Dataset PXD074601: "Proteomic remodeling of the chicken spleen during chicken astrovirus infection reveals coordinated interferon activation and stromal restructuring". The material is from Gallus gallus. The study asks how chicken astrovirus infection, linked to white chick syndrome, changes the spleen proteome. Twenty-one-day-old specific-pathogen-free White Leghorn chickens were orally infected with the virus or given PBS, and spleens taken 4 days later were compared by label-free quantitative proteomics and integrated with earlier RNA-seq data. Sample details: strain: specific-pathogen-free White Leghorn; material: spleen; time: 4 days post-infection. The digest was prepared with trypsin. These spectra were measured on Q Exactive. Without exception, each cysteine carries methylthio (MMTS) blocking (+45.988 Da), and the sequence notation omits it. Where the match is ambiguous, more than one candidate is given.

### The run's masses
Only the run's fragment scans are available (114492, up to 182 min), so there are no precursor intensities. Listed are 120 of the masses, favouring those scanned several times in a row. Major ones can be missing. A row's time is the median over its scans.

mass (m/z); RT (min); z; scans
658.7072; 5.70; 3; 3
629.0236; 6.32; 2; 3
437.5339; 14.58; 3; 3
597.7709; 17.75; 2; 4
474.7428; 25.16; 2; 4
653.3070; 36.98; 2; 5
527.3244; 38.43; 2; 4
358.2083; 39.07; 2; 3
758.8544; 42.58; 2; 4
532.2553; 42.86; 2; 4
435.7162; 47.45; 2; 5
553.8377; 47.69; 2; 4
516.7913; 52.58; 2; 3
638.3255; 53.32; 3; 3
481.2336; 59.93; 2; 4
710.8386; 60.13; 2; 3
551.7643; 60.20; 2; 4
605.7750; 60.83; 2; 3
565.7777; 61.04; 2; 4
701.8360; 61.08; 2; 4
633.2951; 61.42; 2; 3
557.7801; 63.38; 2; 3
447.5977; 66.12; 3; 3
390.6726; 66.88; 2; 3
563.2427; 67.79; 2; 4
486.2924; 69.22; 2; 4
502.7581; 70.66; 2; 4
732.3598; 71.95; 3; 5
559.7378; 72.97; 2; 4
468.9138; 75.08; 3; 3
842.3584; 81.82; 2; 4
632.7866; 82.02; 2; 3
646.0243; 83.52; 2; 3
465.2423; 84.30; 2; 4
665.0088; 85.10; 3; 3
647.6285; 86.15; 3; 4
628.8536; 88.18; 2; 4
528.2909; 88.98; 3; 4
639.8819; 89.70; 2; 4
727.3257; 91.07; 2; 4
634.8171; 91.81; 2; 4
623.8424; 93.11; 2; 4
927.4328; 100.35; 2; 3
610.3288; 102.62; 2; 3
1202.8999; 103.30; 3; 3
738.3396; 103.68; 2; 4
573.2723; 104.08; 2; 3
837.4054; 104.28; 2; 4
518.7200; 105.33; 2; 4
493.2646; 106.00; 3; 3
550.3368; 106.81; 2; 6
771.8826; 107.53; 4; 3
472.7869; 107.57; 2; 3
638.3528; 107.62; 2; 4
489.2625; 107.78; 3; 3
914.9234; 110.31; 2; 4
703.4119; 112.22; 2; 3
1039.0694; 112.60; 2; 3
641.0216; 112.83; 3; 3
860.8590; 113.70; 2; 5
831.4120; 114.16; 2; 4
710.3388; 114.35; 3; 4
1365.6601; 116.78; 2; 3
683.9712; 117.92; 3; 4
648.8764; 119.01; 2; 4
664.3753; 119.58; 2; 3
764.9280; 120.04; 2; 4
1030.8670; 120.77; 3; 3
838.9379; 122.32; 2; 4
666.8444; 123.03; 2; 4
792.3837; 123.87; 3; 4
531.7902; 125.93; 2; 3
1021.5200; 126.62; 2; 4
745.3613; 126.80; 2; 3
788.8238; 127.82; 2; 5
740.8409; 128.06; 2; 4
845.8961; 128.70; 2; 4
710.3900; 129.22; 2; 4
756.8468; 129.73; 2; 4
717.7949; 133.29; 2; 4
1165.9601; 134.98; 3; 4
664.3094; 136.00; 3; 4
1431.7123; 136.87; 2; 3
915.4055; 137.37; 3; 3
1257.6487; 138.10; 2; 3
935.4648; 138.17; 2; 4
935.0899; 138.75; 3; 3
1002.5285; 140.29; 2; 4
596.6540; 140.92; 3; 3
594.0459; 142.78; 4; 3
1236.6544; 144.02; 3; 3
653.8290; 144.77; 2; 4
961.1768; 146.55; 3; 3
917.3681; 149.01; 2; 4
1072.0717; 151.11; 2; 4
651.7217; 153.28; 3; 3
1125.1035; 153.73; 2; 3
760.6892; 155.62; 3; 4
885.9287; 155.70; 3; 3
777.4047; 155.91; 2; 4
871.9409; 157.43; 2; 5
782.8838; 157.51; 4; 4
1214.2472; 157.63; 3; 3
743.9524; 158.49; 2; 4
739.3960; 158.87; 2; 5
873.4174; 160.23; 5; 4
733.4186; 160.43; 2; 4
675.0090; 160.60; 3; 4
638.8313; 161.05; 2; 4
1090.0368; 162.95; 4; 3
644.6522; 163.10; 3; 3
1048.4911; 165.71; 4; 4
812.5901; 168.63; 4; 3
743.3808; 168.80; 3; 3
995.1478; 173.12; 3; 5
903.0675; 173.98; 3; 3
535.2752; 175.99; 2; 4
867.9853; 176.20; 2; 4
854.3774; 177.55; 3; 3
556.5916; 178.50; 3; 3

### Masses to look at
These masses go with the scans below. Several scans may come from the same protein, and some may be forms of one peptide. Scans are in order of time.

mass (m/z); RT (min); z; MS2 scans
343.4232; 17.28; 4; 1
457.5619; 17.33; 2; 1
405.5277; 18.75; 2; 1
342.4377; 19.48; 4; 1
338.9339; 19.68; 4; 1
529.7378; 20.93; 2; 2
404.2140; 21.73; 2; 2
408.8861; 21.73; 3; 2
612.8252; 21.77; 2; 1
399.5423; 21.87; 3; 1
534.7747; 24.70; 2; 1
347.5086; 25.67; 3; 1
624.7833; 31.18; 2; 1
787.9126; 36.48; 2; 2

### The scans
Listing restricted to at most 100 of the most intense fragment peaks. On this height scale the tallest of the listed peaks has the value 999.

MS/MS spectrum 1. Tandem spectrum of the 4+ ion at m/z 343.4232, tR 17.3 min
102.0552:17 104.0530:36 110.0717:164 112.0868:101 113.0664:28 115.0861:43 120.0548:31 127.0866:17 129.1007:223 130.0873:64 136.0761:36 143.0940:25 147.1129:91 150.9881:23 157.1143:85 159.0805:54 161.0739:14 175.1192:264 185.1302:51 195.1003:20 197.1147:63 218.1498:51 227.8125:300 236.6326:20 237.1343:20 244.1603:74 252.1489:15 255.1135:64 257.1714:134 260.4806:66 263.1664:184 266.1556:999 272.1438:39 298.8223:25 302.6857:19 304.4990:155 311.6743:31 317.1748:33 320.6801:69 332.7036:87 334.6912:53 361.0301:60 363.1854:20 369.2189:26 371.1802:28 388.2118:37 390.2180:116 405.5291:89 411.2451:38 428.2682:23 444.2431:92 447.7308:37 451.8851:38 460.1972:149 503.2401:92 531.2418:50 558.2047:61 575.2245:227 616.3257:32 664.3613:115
Marked peaks: y1 +R (175.1192), y3 +PR (428.2682), y4^2+ +P (263.1664), y5^3+ +R (227.8125), y6^3+ +D (266.1556), y7^3+ +D (304.4990), y10^3+ +GMD (405.5291), b4 (460.1972), b5 +D (575.2245), y3-NH3 (411.2451), y5-NH3^2+ (332.7036), y6-NH3^2+ (390.2180), y7-NH3^2+ (447.7308), b5-NH3 (558.2047), a3 (317.1748), imm(M) (104.0530), imm(R-NH3) (112.0868)
Sequence: RGMDDDRPPRR, probability 98%

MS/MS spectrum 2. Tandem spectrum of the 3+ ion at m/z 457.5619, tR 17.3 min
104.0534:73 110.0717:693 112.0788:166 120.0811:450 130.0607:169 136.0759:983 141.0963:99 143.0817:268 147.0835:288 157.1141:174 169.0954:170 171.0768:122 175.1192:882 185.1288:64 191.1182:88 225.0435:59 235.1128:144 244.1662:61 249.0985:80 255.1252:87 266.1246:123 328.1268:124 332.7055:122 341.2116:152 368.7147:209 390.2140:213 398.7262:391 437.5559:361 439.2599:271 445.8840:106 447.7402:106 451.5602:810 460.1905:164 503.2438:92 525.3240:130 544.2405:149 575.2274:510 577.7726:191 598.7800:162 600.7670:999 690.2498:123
The same neutral mass as scan 1, in a different charge state and at about the same time. The peaks in common include that scan's b4, b5 and y1.
Marked peaks: y1 +R (175.1192), y4 +PPR (525.3240), y5^2+ +R (341.2116), y6^2+ +D (398.7262), b4 (460.1905), b5 +D (575.2274), b6 +D (690.2498), b10^2+ (598.7800), y5-NH3^2+ (332.7055), y6-NH3^2+ (390.2140), parent-H2O^3+ (451.5602), imm(M) (104.0534)
Sequence: RGMDDDRPPRR, probability 99%

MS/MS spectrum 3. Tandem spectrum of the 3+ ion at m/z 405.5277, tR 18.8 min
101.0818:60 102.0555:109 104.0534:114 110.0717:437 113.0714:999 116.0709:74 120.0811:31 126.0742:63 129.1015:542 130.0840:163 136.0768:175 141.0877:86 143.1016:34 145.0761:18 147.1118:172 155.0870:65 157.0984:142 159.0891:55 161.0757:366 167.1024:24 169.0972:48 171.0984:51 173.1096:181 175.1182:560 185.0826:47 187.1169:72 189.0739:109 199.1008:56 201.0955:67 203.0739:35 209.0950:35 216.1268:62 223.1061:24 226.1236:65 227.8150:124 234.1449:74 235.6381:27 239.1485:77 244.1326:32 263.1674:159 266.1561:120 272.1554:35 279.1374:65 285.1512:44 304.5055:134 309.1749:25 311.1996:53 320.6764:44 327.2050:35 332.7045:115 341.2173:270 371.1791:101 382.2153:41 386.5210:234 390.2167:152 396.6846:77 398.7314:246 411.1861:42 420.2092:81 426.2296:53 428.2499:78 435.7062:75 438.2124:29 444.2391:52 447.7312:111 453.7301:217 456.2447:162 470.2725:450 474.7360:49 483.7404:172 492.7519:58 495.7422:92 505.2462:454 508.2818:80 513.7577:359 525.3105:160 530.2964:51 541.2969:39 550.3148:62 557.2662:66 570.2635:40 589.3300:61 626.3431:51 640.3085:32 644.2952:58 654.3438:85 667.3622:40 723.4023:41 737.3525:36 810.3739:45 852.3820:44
Against scan 2, this peptide measures about 156.10 Da lighter. Shared peaks include that scan's y1, y5^2+ and y6^2+.
Marked peaks: y1 +R (175.1182), y4^2+ +PPR (263.1674), y5^2+ +R (341.2173), y6^2+ +D (398.7314), y7^2+ +D (456.2447), y8^2+ +D (513.7577), y9^3+ +M (386.5210), y5-NH3^2+ (332.7045), y6-NH3^2+ (390.2167), y7-NH3^2+ (447.7312), y8-NH3^2+ (505.2462), a2 (161.0757), imm(M) (104.0534)
Sequence: GMDDDRPPRR, probability 95%

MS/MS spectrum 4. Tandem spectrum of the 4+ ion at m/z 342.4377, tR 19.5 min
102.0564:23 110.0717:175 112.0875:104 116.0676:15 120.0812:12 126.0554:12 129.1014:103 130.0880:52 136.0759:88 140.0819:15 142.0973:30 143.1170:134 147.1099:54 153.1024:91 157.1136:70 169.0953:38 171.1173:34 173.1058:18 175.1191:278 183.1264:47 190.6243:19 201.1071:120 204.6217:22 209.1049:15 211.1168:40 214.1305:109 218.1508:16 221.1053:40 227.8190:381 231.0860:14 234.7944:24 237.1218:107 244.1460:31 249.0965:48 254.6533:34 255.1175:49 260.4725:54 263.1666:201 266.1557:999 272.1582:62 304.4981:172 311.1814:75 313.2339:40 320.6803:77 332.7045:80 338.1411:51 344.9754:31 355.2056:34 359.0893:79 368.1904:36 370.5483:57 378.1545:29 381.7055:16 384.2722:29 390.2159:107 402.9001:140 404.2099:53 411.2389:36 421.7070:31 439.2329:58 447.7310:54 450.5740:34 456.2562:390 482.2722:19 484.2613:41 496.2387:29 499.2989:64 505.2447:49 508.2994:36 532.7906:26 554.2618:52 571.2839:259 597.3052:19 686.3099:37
Marked peaks: y1 +R (175.1191), y4^2+ +PPR (263.1666), y6^3+ +DR (266.1557), y7^3+ +D (304.4981), y10^3+ +ALD (404.2099), b3^2+ +RAL (171.1173), b4 +D (456.2562), b5 +D (571.2839), b6 +D (686.3099), b7^2+ +R (421.7070), y4-NH3 (508.2994), y4-NH3^2+ (254.6533), y5-NH3^2+ (332.7045), y6-NH3^2+ (390.2159), y7-NH3^2+ (447.7310), y8-NH3^2+ (505.2447), y10-NH3^2+ (597.3052), b2-NH3 (211.1168), b4-NH3 (439.2329), b5-NH3 (554.2618), a3 (313.2339), imm(R-NH3) (112.0875)
Sequence: RALDDDRPPRR, probability 75% or RGLDEDRPPRR, probability 10%
The fragments do not clearly separate these candidates.

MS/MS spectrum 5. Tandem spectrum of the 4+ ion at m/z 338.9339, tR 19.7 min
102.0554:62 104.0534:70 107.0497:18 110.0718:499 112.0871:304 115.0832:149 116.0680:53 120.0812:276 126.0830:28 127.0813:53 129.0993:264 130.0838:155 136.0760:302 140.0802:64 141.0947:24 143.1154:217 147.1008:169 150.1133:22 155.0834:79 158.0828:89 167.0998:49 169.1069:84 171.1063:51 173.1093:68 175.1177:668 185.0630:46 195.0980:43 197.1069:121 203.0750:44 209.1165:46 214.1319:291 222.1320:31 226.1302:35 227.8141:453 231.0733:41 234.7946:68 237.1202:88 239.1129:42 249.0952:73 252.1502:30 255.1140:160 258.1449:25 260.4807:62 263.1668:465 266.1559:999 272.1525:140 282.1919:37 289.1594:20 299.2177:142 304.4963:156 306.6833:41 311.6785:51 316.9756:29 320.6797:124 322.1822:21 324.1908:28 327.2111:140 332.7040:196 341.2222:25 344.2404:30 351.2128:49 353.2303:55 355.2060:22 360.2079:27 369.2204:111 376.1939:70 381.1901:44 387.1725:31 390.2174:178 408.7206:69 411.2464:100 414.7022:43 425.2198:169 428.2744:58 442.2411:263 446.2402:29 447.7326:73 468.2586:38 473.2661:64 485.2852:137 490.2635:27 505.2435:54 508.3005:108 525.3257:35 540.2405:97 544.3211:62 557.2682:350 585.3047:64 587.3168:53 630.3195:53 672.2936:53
Marked peaks: y1 +R (175.1177), y3 +PR (428.2744), y4 +P (525.3257), y4^2+ (263.1668), y5^2+ +R (341.2222), y5^3+ (227.8141), y6^3+ +D (266.1559), y7^3+ +D (304.4963), b2 +RG (214.1319), b3 +L (327.2111), b4 +D (442.2411), b5 +D (557.2682), b6 +D (672.2936), b7^2+ +R (414.7022), y3-NH3 (411.2464), y4-NH3 (508.3005), y5-NH3^2+ (332.7040), y6-NH3^2+ (390.2174), y7-NH3^2+ (447.7326), y8-NH3^2+ (505.2435), b2-NH3 (197.1069), b4-NH3 (425.2198), b5-NH3 (540.2405), a3 (299.2177), int(RPP) (351.2128), imm(R-NH3) (112.0871)
Sequence: RGLDDDRPPRR, probability 99%

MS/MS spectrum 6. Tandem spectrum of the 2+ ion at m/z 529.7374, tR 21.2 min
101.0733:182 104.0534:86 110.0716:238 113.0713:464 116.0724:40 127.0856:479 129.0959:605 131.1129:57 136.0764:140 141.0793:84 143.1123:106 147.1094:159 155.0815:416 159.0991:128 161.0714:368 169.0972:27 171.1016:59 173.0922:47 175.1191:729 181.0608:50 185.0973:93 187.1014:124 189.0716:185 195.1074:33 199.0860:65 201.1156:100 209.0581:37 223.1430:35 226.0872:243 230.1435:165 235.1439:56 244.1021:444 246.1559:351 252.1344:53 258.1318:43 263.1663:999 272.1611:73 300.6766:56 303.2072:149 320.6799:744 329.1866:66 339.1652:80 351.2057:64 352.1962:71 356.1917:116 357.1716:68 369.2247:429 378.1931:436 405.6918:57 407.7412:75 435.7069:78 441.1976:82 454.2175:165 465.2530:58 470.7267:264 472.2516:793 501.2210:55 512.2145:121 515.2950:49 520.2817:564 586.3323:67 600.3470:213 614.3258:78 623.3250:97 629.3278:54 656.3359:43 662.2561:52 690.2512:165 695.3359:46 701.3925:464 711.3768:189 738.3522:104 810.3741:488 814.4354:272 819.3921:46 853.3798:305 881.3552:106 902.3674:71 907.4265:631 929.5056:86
Against scan 3, this peptide measures about 156.10 Da lighter. Shared peaks include that scan's y1. Shifted by that mass, divided by the ion's charge: scan 3's y5^2+ to 263.1663 (y4^2+ here), y6^2+ to 320.6799 (y5^2+ here), y7^2+ to 378.1931 (y6^2+ here), y8^2+ to 435.7069 (y7^2+ here).
Marked peaks: y1 +R (175.1191), y3 +PP (369.2247), y4^2+ +R (263.1663), y5^2+ +D (320.6799), y6^2+ +D (378.1931), y7^2+ +D (435.7069), b2 +GM (189.0716), b6 (690.2512), y3-NH3 (352.1962), y5-NH3 (623.3250), y6-NH3 (738.3522), y7-NH3 (853.3798), a6 (662.2561), imm(M) (104.0534)
Sequence: GMDDDRPPR, probability 98%
Probable second peptide in the scan: QDITKPEAR (2+), giving y2 (246.1559), y4 (472.2516), y5 (600.3470), y6 (701.3925), y8 (929.5056)

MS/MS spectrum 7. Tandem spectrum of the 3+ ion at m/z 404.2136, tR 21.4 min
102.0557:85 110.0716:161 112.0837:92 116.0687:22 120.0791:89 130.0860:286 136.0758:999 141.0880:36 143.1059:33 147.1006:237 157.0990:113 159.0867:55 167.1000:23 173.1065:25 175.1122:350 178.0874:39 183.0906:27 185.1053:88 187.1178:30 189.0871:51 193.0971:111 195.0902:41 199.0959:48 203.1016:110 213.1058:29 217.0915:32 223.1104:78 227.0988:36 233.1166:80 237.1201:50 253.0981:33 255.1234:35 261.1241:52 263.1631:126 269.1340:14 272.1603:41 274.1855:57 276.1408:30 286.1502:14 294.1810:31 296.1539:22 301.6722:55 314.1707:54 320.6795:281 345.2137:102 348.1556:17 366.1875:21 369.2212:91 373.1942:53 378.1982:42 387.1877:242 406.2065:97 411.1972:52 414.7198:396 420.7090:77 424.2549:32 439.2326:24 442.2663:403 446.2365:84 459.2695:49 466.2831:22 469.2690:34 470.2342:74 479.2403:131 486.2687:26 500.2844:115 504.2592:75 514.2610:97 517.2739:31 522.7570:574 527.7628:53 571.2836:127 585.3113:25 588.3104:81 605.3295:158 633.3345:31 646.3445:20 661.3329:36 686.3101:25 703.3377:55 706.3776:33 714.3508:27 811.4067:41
Marked peaks: y3 +PPR (369.2212), y4^2+ +R (263.1631), y5^2+ +D (320.6795), y6^2+ +D (378.1982), y9^2+ +ALD (527.7628), b5 (571.2836), b5^2+ (286.1502), b6 +D (686.3101), b8^2+ +RP (470.2342), b4-NH3 (439.2326)
Sequence: RALDDDRPPR, probability 40%

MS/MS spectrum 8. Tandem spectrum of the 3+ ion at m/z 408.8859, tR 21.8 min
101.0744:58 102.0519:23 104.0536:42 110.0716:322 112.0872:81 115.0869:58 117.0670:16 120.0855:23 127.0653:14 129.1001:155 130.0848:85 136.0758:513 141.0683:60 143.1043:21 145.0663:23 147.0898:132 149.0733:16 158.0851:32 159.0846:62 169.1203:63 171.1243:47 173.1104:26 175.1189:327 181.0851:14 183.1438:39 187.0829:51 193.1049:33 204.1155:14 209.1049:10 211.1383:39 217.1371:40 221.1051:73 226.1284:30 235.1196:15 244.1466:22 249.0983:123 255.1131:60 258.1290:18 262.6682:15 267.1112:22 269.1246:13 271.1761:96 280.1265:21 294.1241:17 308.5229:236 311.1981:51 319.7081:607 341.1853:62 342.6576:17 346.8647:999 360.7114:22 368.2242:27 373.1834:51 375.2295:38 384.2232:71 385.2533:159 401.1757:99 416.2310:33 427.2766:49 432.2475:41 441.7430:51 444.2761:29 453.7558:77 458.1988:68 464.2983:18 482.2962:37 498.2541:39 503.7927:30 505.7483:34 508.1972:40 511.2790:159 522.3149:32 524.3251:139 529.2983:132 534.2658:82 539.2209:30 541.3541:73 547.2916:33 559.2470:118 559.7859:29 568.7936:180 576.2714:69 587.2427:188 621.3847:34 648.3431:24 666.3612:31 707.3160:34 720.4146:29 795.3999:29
Marked peaks: y1 +R (175.1189), y4 +PLR (541.3541), y5^2+ +P (319.7081), y7^3+ +RE (308.5229), y8^3+ +D (346.8647), b4 (458.1988), b5 +E (587.2427), b5^2+ (294.1241), y3-NH3 (427.2766), y4-NH3 (524.3251), y4-NH3^2+ (262.6682), y5-NH3 (621.3847), y5-NH3^2+ (311.1981), y8-NH3^2+ (511.2790), y9-NH3^2+ (568.7936), a5 (559.2470), int(DRE) (401.1757), int(PPLR) (464.2983), imm(R-NH3) (112.0872)
Sequence: ADDREPPLRR, probability 85%

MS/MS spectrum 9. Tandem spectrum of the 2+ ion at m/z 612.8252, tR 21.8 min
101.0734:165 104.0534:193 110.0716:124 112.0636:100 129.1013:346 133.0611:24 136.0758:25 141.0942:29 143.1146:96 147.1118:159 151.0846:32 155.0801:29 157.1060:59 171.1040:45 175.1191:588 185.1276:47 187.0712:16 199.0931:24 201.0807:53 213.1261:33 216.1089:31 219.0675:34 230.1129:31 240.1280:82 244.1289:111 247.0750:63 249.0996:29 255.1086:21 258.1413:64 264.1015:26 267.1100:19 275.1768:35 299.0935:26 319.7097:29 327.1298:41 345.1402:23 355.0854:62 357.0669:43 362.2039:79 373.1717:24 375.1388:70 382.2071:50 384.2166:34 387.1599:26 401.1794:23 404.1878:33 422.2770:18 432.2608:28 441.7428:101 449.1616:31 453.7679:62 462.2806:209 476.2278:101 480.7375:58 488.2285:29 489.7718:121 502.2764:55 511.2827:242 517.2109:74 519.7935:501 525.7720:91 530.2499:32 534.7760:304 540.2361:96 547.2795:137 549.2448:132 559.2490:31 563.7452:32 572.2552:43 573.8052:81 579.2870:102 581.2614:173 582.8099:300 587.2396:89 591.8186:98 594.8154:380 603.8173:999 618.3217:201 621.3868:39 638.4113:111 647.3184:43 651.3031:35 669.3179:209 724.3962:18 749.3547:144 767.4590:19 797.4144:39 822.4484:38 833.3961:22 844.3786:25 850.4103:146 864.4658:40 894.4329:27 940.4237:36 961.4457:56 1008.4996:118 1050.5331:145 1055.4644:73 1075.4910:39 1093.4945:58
The same neutral mass as scan 8, at another charge and at about the same time. The peaks in common include scan 8's b5, y1 and y5^2+.
Marked peaks: y1 +R (175.1191), y5 (638.4113), y5^2+ (319.7097), y6 +E (767.4590), y7^2+ +R (462.2806), y8^2+ +D (519.7935), b2 +AD (187.0712), b5 +DRE (587.2396), b8 +PPL (894.4329), b9 +R (1050.5331), b9^2+ (525.7720), y5-NH3 (621.3868), y7-NH3^2+ (453.7679), y8-NH3^2+ (511.2827), a5 (559.2490), parent-H2O^2+ (603.8173), int(DDR) (387.1599), int(DRE) (401.1794)
Sequence: ADDREPPLRR, probability 98%

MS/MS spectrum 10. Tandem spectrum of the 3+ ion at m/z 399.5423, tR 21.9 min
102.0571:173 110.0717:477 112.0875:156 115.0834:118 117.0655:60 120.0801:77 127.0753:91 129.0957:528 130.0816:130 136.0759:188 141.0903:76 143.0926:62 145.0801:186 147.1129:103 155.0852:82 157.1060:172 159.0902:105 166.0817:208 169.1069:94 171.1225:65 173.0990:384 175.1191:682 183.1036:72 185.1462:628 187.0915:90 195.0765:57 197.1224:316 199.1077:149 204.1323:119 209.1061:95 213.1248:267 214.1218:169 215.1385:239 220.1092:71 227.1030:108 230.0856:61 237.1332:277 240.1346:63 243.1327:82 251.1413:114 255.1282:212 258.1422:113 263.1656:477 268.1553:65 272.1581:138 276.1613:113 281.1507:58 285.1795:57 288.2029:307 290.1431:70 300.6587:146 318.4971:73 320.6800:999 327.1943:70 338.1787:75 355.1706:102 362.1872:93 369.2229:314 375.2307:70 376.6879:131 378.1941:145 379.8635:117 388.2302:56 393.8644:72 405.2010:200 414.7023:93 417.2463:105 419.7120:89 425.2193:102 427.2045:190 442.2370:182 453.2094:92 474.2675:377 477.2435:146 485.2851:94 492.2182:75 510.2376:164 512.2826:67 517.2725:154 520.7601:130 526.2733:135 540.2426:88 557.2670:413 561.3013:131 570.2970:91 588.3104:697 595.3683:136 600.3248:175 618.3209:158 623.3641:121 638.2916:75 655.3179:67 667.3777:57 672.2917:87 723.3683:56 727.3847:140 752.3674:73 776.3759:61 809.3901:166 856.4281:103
Relative to scan 5, the neutral mass is about 156.10 Da lighter. Recurring here: scan 5's b4, b5, b6, b7^2+ and y1. Shifted by that mass, divided by the ion's charge: scan 5's y4 to 369.2229 (y3 here), y5^2+ to 263.1656 (y4^2+ here).
Marked peaks: y1 +R (175.1191), y3 +PP (369.2229), y4^2+ +R (263.1656), y5^2+ +D (320.6800), y6^2+ +D (378.1941), y9^2+ +GLD (520.7601), b4 (442.2370), b5 +D (557.2670), b6 +D (672.2917), b7^2+ +R (414.7023), b4-NH3 (425.2193), b5-NH3 (540.2426), parent-NH3^3+ (393.8644), imm(R-NH3) (112.0875)
Sequence: RGLDDDRPPR, probability 99%
Probable second peptide in the scan: KGVVGPEVHDR (3+), giving y2 (290.1431), y3 (427.2045), y4 (526.2733), y5 (655.3179), b7 (667.3777), y6 (752.3674), y7 (809.3901)

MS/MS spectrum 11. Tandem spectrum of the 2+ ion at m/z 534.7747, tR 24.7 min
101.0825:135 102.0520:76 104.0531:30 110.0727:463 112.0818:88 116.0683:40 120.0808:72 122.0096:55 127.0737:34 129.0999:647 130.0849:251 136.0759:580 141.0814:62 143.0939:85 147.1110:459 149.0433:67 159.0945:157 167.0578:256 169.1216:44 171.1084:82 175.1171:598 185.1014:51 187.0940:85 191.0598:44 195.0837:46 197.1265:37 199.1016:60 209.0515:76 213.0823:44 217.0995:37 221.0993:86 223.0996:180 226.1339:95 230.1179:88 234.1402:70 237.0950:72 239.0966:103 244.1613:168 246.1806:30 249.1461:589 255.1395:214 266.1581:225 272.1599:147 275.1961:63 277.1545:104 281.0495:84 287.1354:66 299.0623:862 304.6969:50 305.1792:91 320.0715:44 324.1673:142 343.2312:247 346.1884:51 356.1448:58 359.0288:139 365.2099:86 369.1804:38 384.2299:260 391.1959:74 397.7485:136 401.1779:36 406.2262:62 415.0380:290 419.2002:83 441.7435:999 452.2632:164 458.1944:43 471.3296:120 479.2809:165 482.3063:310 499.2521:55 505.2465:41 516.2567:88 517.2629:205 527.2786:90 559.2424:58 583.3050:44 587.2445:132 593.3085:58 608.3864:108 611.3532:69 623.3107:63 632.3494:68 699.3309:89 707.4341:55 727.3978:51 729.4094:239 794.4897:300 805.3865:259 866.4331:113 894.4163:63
Against scan 9, this peptide measures about 156.10 Da lighter. The peaks in common include scan 9's b5, b8 and y1. Moved by the same mass, divided by the ion's charge: that scan's y5 to 482.3063 (y4 here), y6 to 611.3532 (y5 here), y7^2+ to 384.2299 (y6^2+ here), y8^2+ to 441.7435 (y7^2+ here).
Marked peaks: y1 +R (175.1171), y4 +PPL (482.3063), y5 +E (611.3532), y6^2+ +R (384.2299), y7^2+ +D (441.7435), y8^2+ +D (499.2521), b4 (458.1944), b5 +E (587.2445), b8 +PPL (894.4163), a5 (559.2424), a8 (866.4331)
Sequence: ADDREPPLR, probability 98%

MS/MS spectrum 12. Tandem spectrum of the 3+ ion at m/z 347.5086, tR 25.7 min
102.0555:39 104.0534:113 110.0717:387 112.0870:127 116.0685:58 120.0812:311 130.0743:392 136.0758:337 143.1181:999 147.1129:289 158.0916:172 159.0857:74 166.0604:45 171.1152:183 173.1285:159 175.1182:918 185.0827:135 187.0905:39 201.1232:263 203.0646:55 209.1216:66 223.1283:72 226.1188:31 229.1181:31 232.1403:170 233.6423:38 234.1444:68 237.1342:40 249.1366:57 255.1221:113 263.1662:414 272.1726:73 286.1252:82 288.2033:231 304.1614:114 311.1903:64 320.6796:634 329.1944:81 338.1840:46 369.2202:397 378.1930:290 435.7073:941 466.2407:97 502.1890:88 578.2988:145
Relative to scan 10, the neutral mass is about 156.10 Da lighter. Shared peaks include that scan's y1, y3, y4^2+, y5^2+ and y6^2+.
Marked peaks: y1 +R (175.1182), y2 +P (272.1726), y3 +P (369.2202), y4^2+ +R (263.1662), y5^2+ +D (320.6796), y6^2+ +D (378.1930), y7^2+ +D (435.7073), b2 +GL (171.1152), y1-NH3 (158.0916), a2 (143.1181), int(LD-CO) (201.1232), int(LD) (229.1181), int(DRPP) (466.2407), int(DDDR) (502.1890), imm(R-NH3) (112.0870)
Sequence: GLDDDRPPR, probability 99%

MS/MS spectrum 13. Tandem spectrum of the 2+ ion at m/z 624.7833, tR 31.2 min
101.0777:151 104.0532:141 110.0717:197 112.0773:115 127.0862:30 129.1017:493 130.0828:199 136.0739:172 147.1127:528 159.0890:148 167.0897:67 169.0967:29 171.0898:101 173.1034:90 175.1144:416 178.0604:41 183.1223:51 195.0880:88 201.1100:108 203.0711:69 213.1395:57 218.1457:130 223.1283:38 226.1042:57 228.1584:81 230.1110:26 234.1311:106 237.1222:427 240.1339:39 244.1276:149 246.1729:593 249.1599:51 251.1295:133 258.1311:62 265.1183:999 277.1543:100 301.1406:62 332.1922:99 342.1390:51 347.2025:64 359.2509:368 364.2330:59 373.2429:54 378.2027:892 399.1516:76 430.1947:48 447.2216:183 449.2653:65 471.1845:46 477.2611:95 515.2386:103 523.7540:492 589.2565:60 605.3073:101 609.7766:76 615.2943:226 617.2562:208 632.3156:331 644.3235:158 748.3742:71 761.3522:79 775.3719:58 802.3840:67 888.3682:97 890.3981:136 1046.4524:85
Marked peaks: y5 (632.3156), y6 +E (761.3522), y7 +E (890.3981), y8^2+ +R (523.7540), b5 (617.2562), b8 +PSS (888.3682), y5-NH3 (615.2943), y8-NH3^2+ (515.2386), b3-NH3 (342.1390), b4-NH3 (471.1845), a5 (589.2565), imm(W) (159.0890)
Sequence: SDREEPSSWR, probability 90%

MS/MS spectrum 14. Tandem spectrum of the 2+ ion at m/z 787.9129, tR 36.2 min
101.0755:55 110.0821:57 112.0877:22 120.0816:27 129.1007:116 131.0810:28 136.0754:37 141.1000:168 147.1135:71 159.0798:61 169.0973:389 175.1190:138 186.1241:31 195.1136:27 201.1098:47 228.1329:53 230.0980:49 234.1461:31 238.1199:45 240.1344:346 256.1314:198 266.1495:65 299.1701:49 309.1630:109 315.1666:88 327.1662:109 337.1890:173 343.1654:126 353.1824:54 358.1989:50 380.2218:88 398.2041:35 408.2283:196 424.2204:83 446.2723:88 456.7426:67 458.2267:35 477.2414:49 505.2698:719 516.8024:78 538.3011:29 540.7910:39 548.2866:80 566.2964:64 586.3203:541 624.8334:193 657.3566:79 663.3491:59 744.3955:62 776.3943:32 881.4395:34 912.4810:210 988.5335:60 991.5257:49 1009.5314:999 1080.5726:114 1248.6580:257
Marked peaks: y1 +K (147.1135), y2 +S (234.1461), y6 (586.3203), y7 +A (657.3566), y8 +S (744.3955), y10 +PA (912.4810), y10^2+ (456.7426), y11 +P (1009.5314), y11^2+ (505.2698), y12 +A (1080.5726), y12^2+ (540.7910), y14 +PA (1248.6580), y14^2+ (624.8334), b3 +SAP (256.1314), b4 +A (327.1662), b5 +P (424.2204), b7 +AA (566.2964), b8 +P (663.3491), y11-H2O (991.5257), b3-H2O (238.1199), b6-H2O (477.2414), b7-H2O (548.2866), a2 (131.0810), a3 (228.1329), a4 (299.1701), a7 (538.3011), int(AP) (169.0973), int(PP) (195.1136), int(APA) (240.1344), int(PAP) (266.1495), int(APAP) (337.1890), int(PPAS) (353.1824), int(PAPAA) (408.2283)
Sequence: SAPAPAAPPASAPPSASK, probability 99%

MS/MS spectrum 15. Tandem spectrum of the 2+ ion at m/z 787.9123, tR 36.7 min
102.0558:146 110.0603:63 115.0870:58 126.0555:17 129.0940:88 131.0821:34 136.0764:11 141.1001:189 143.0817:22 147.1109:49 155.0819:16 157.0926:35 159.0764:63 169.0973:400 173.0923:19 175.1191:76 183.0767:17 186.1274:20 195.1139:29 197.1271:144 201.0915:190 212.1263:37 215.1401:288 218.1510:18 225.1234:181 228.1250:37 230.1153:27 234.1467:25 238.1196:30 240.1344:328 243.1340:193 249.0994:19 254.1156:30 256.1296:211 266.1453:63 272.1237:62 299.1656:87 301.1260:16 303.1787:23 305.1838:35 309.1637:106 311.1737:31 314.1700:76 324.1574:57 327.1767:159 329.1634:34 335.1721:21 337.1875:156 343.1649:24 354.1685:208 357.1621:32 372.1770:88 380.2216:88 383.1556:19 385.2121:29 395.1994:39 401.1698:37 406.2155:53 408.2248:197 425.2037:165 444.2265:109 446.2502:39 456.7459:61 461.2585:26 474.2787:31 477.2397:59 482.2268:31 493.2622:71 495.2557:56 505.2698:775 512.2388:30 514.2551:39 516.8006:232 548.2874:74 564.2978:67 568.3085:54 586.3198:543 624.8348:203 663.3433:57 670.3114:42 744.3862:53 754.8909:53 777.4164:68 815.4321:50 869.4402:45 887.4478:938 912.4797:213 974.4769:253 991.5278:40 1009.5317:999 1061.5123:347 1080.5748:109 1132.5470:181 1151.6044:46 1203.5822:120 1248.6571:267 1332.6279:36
The same precursor as scan 14. The peaks in common include that scan's y8, y10, y10^2+, y11, y11^2+, y12, y14 and y14^2+.
Marked peaks: y1 +K (147.1109), y2 +S (234.1467), y3 +A (305.1838), y6 +PPS (586.3198), y8 +SA (744.3862), y9 +A (815.4321), y10 +P (912.4797), y10^2+ (456.7459), y11 +P (1009.5317), y11^2+ (505.2698), y12 +A (1080.5748), y13 +A (1151.6044), y14 +P (1248.6571), y14^2+ (624.8348), b2 +SA (159.0764), b3 +P (256.1296), b6 +APA (495.2557), b8 +AP (663.3433), y6-H2O (568.3085), y11-H2O (991.5278), b3-H2O (238.1196), b5-H2O (406.2155), b6-H2O (477.2397), b7-H2O (548.2874), a2 (131.0821), int(ASA) (230.1153), int(APA) (240.1344), int(APAA) (311.1737), int(APAP) (337.1875), int(PAPAA) (408.2248)
Sequence: SAPAPAAPPASAPPSASK, probability 99%

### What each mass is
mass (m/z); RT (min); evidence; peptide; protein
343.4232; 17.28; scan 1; RGMDDDRPPRR; EIF3A
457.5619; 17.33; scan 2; RGMDDDRPPRR; EIF3A
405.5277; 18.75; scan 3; GMDDDRPPRR; EIF3A
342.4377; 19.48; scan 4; RALDDDRPPRR (uncertain); EIF3A, if the peptide is right
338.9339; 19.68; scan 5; RGLDDDRPPRR; EIF3A
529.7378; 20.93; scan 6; GMDDDRPPR; EIF3A
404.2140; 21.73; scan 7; RALDDDRPPR (only a guess); EIF3A, if the peptide is right
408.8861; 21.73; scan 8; ADDREPPLRR; EIF3A
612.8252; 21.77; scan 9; ADDREPPLRR; EIF3A
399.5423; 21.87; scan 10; RGLDDDRPPR; EIF3A
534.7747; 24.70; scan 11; ADDREPPLR; EIF3A
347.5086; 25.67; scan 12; GLDDDRPPR; EIF3A
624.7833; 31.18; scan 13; SDREEPSSWR; EIF3A
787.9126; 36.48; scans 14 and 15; SAPAPAAPPASAPPSASK; EIF3A

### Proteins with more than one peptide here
- Scans 1, 2, 3, 5, 6, 8, 9, 10, 11, 12, 13, 14 and 15: 10 peptides of Eukaryotic translation initiation factor 3 subunit A (EIF3A, A0A8V0XE72). These scans cover residues 1025-1035, 1105-1115, 1295-1304, 1310-1319 and 1338-1355 of its 1394 residues. Scans 4 and 7 may belong here too.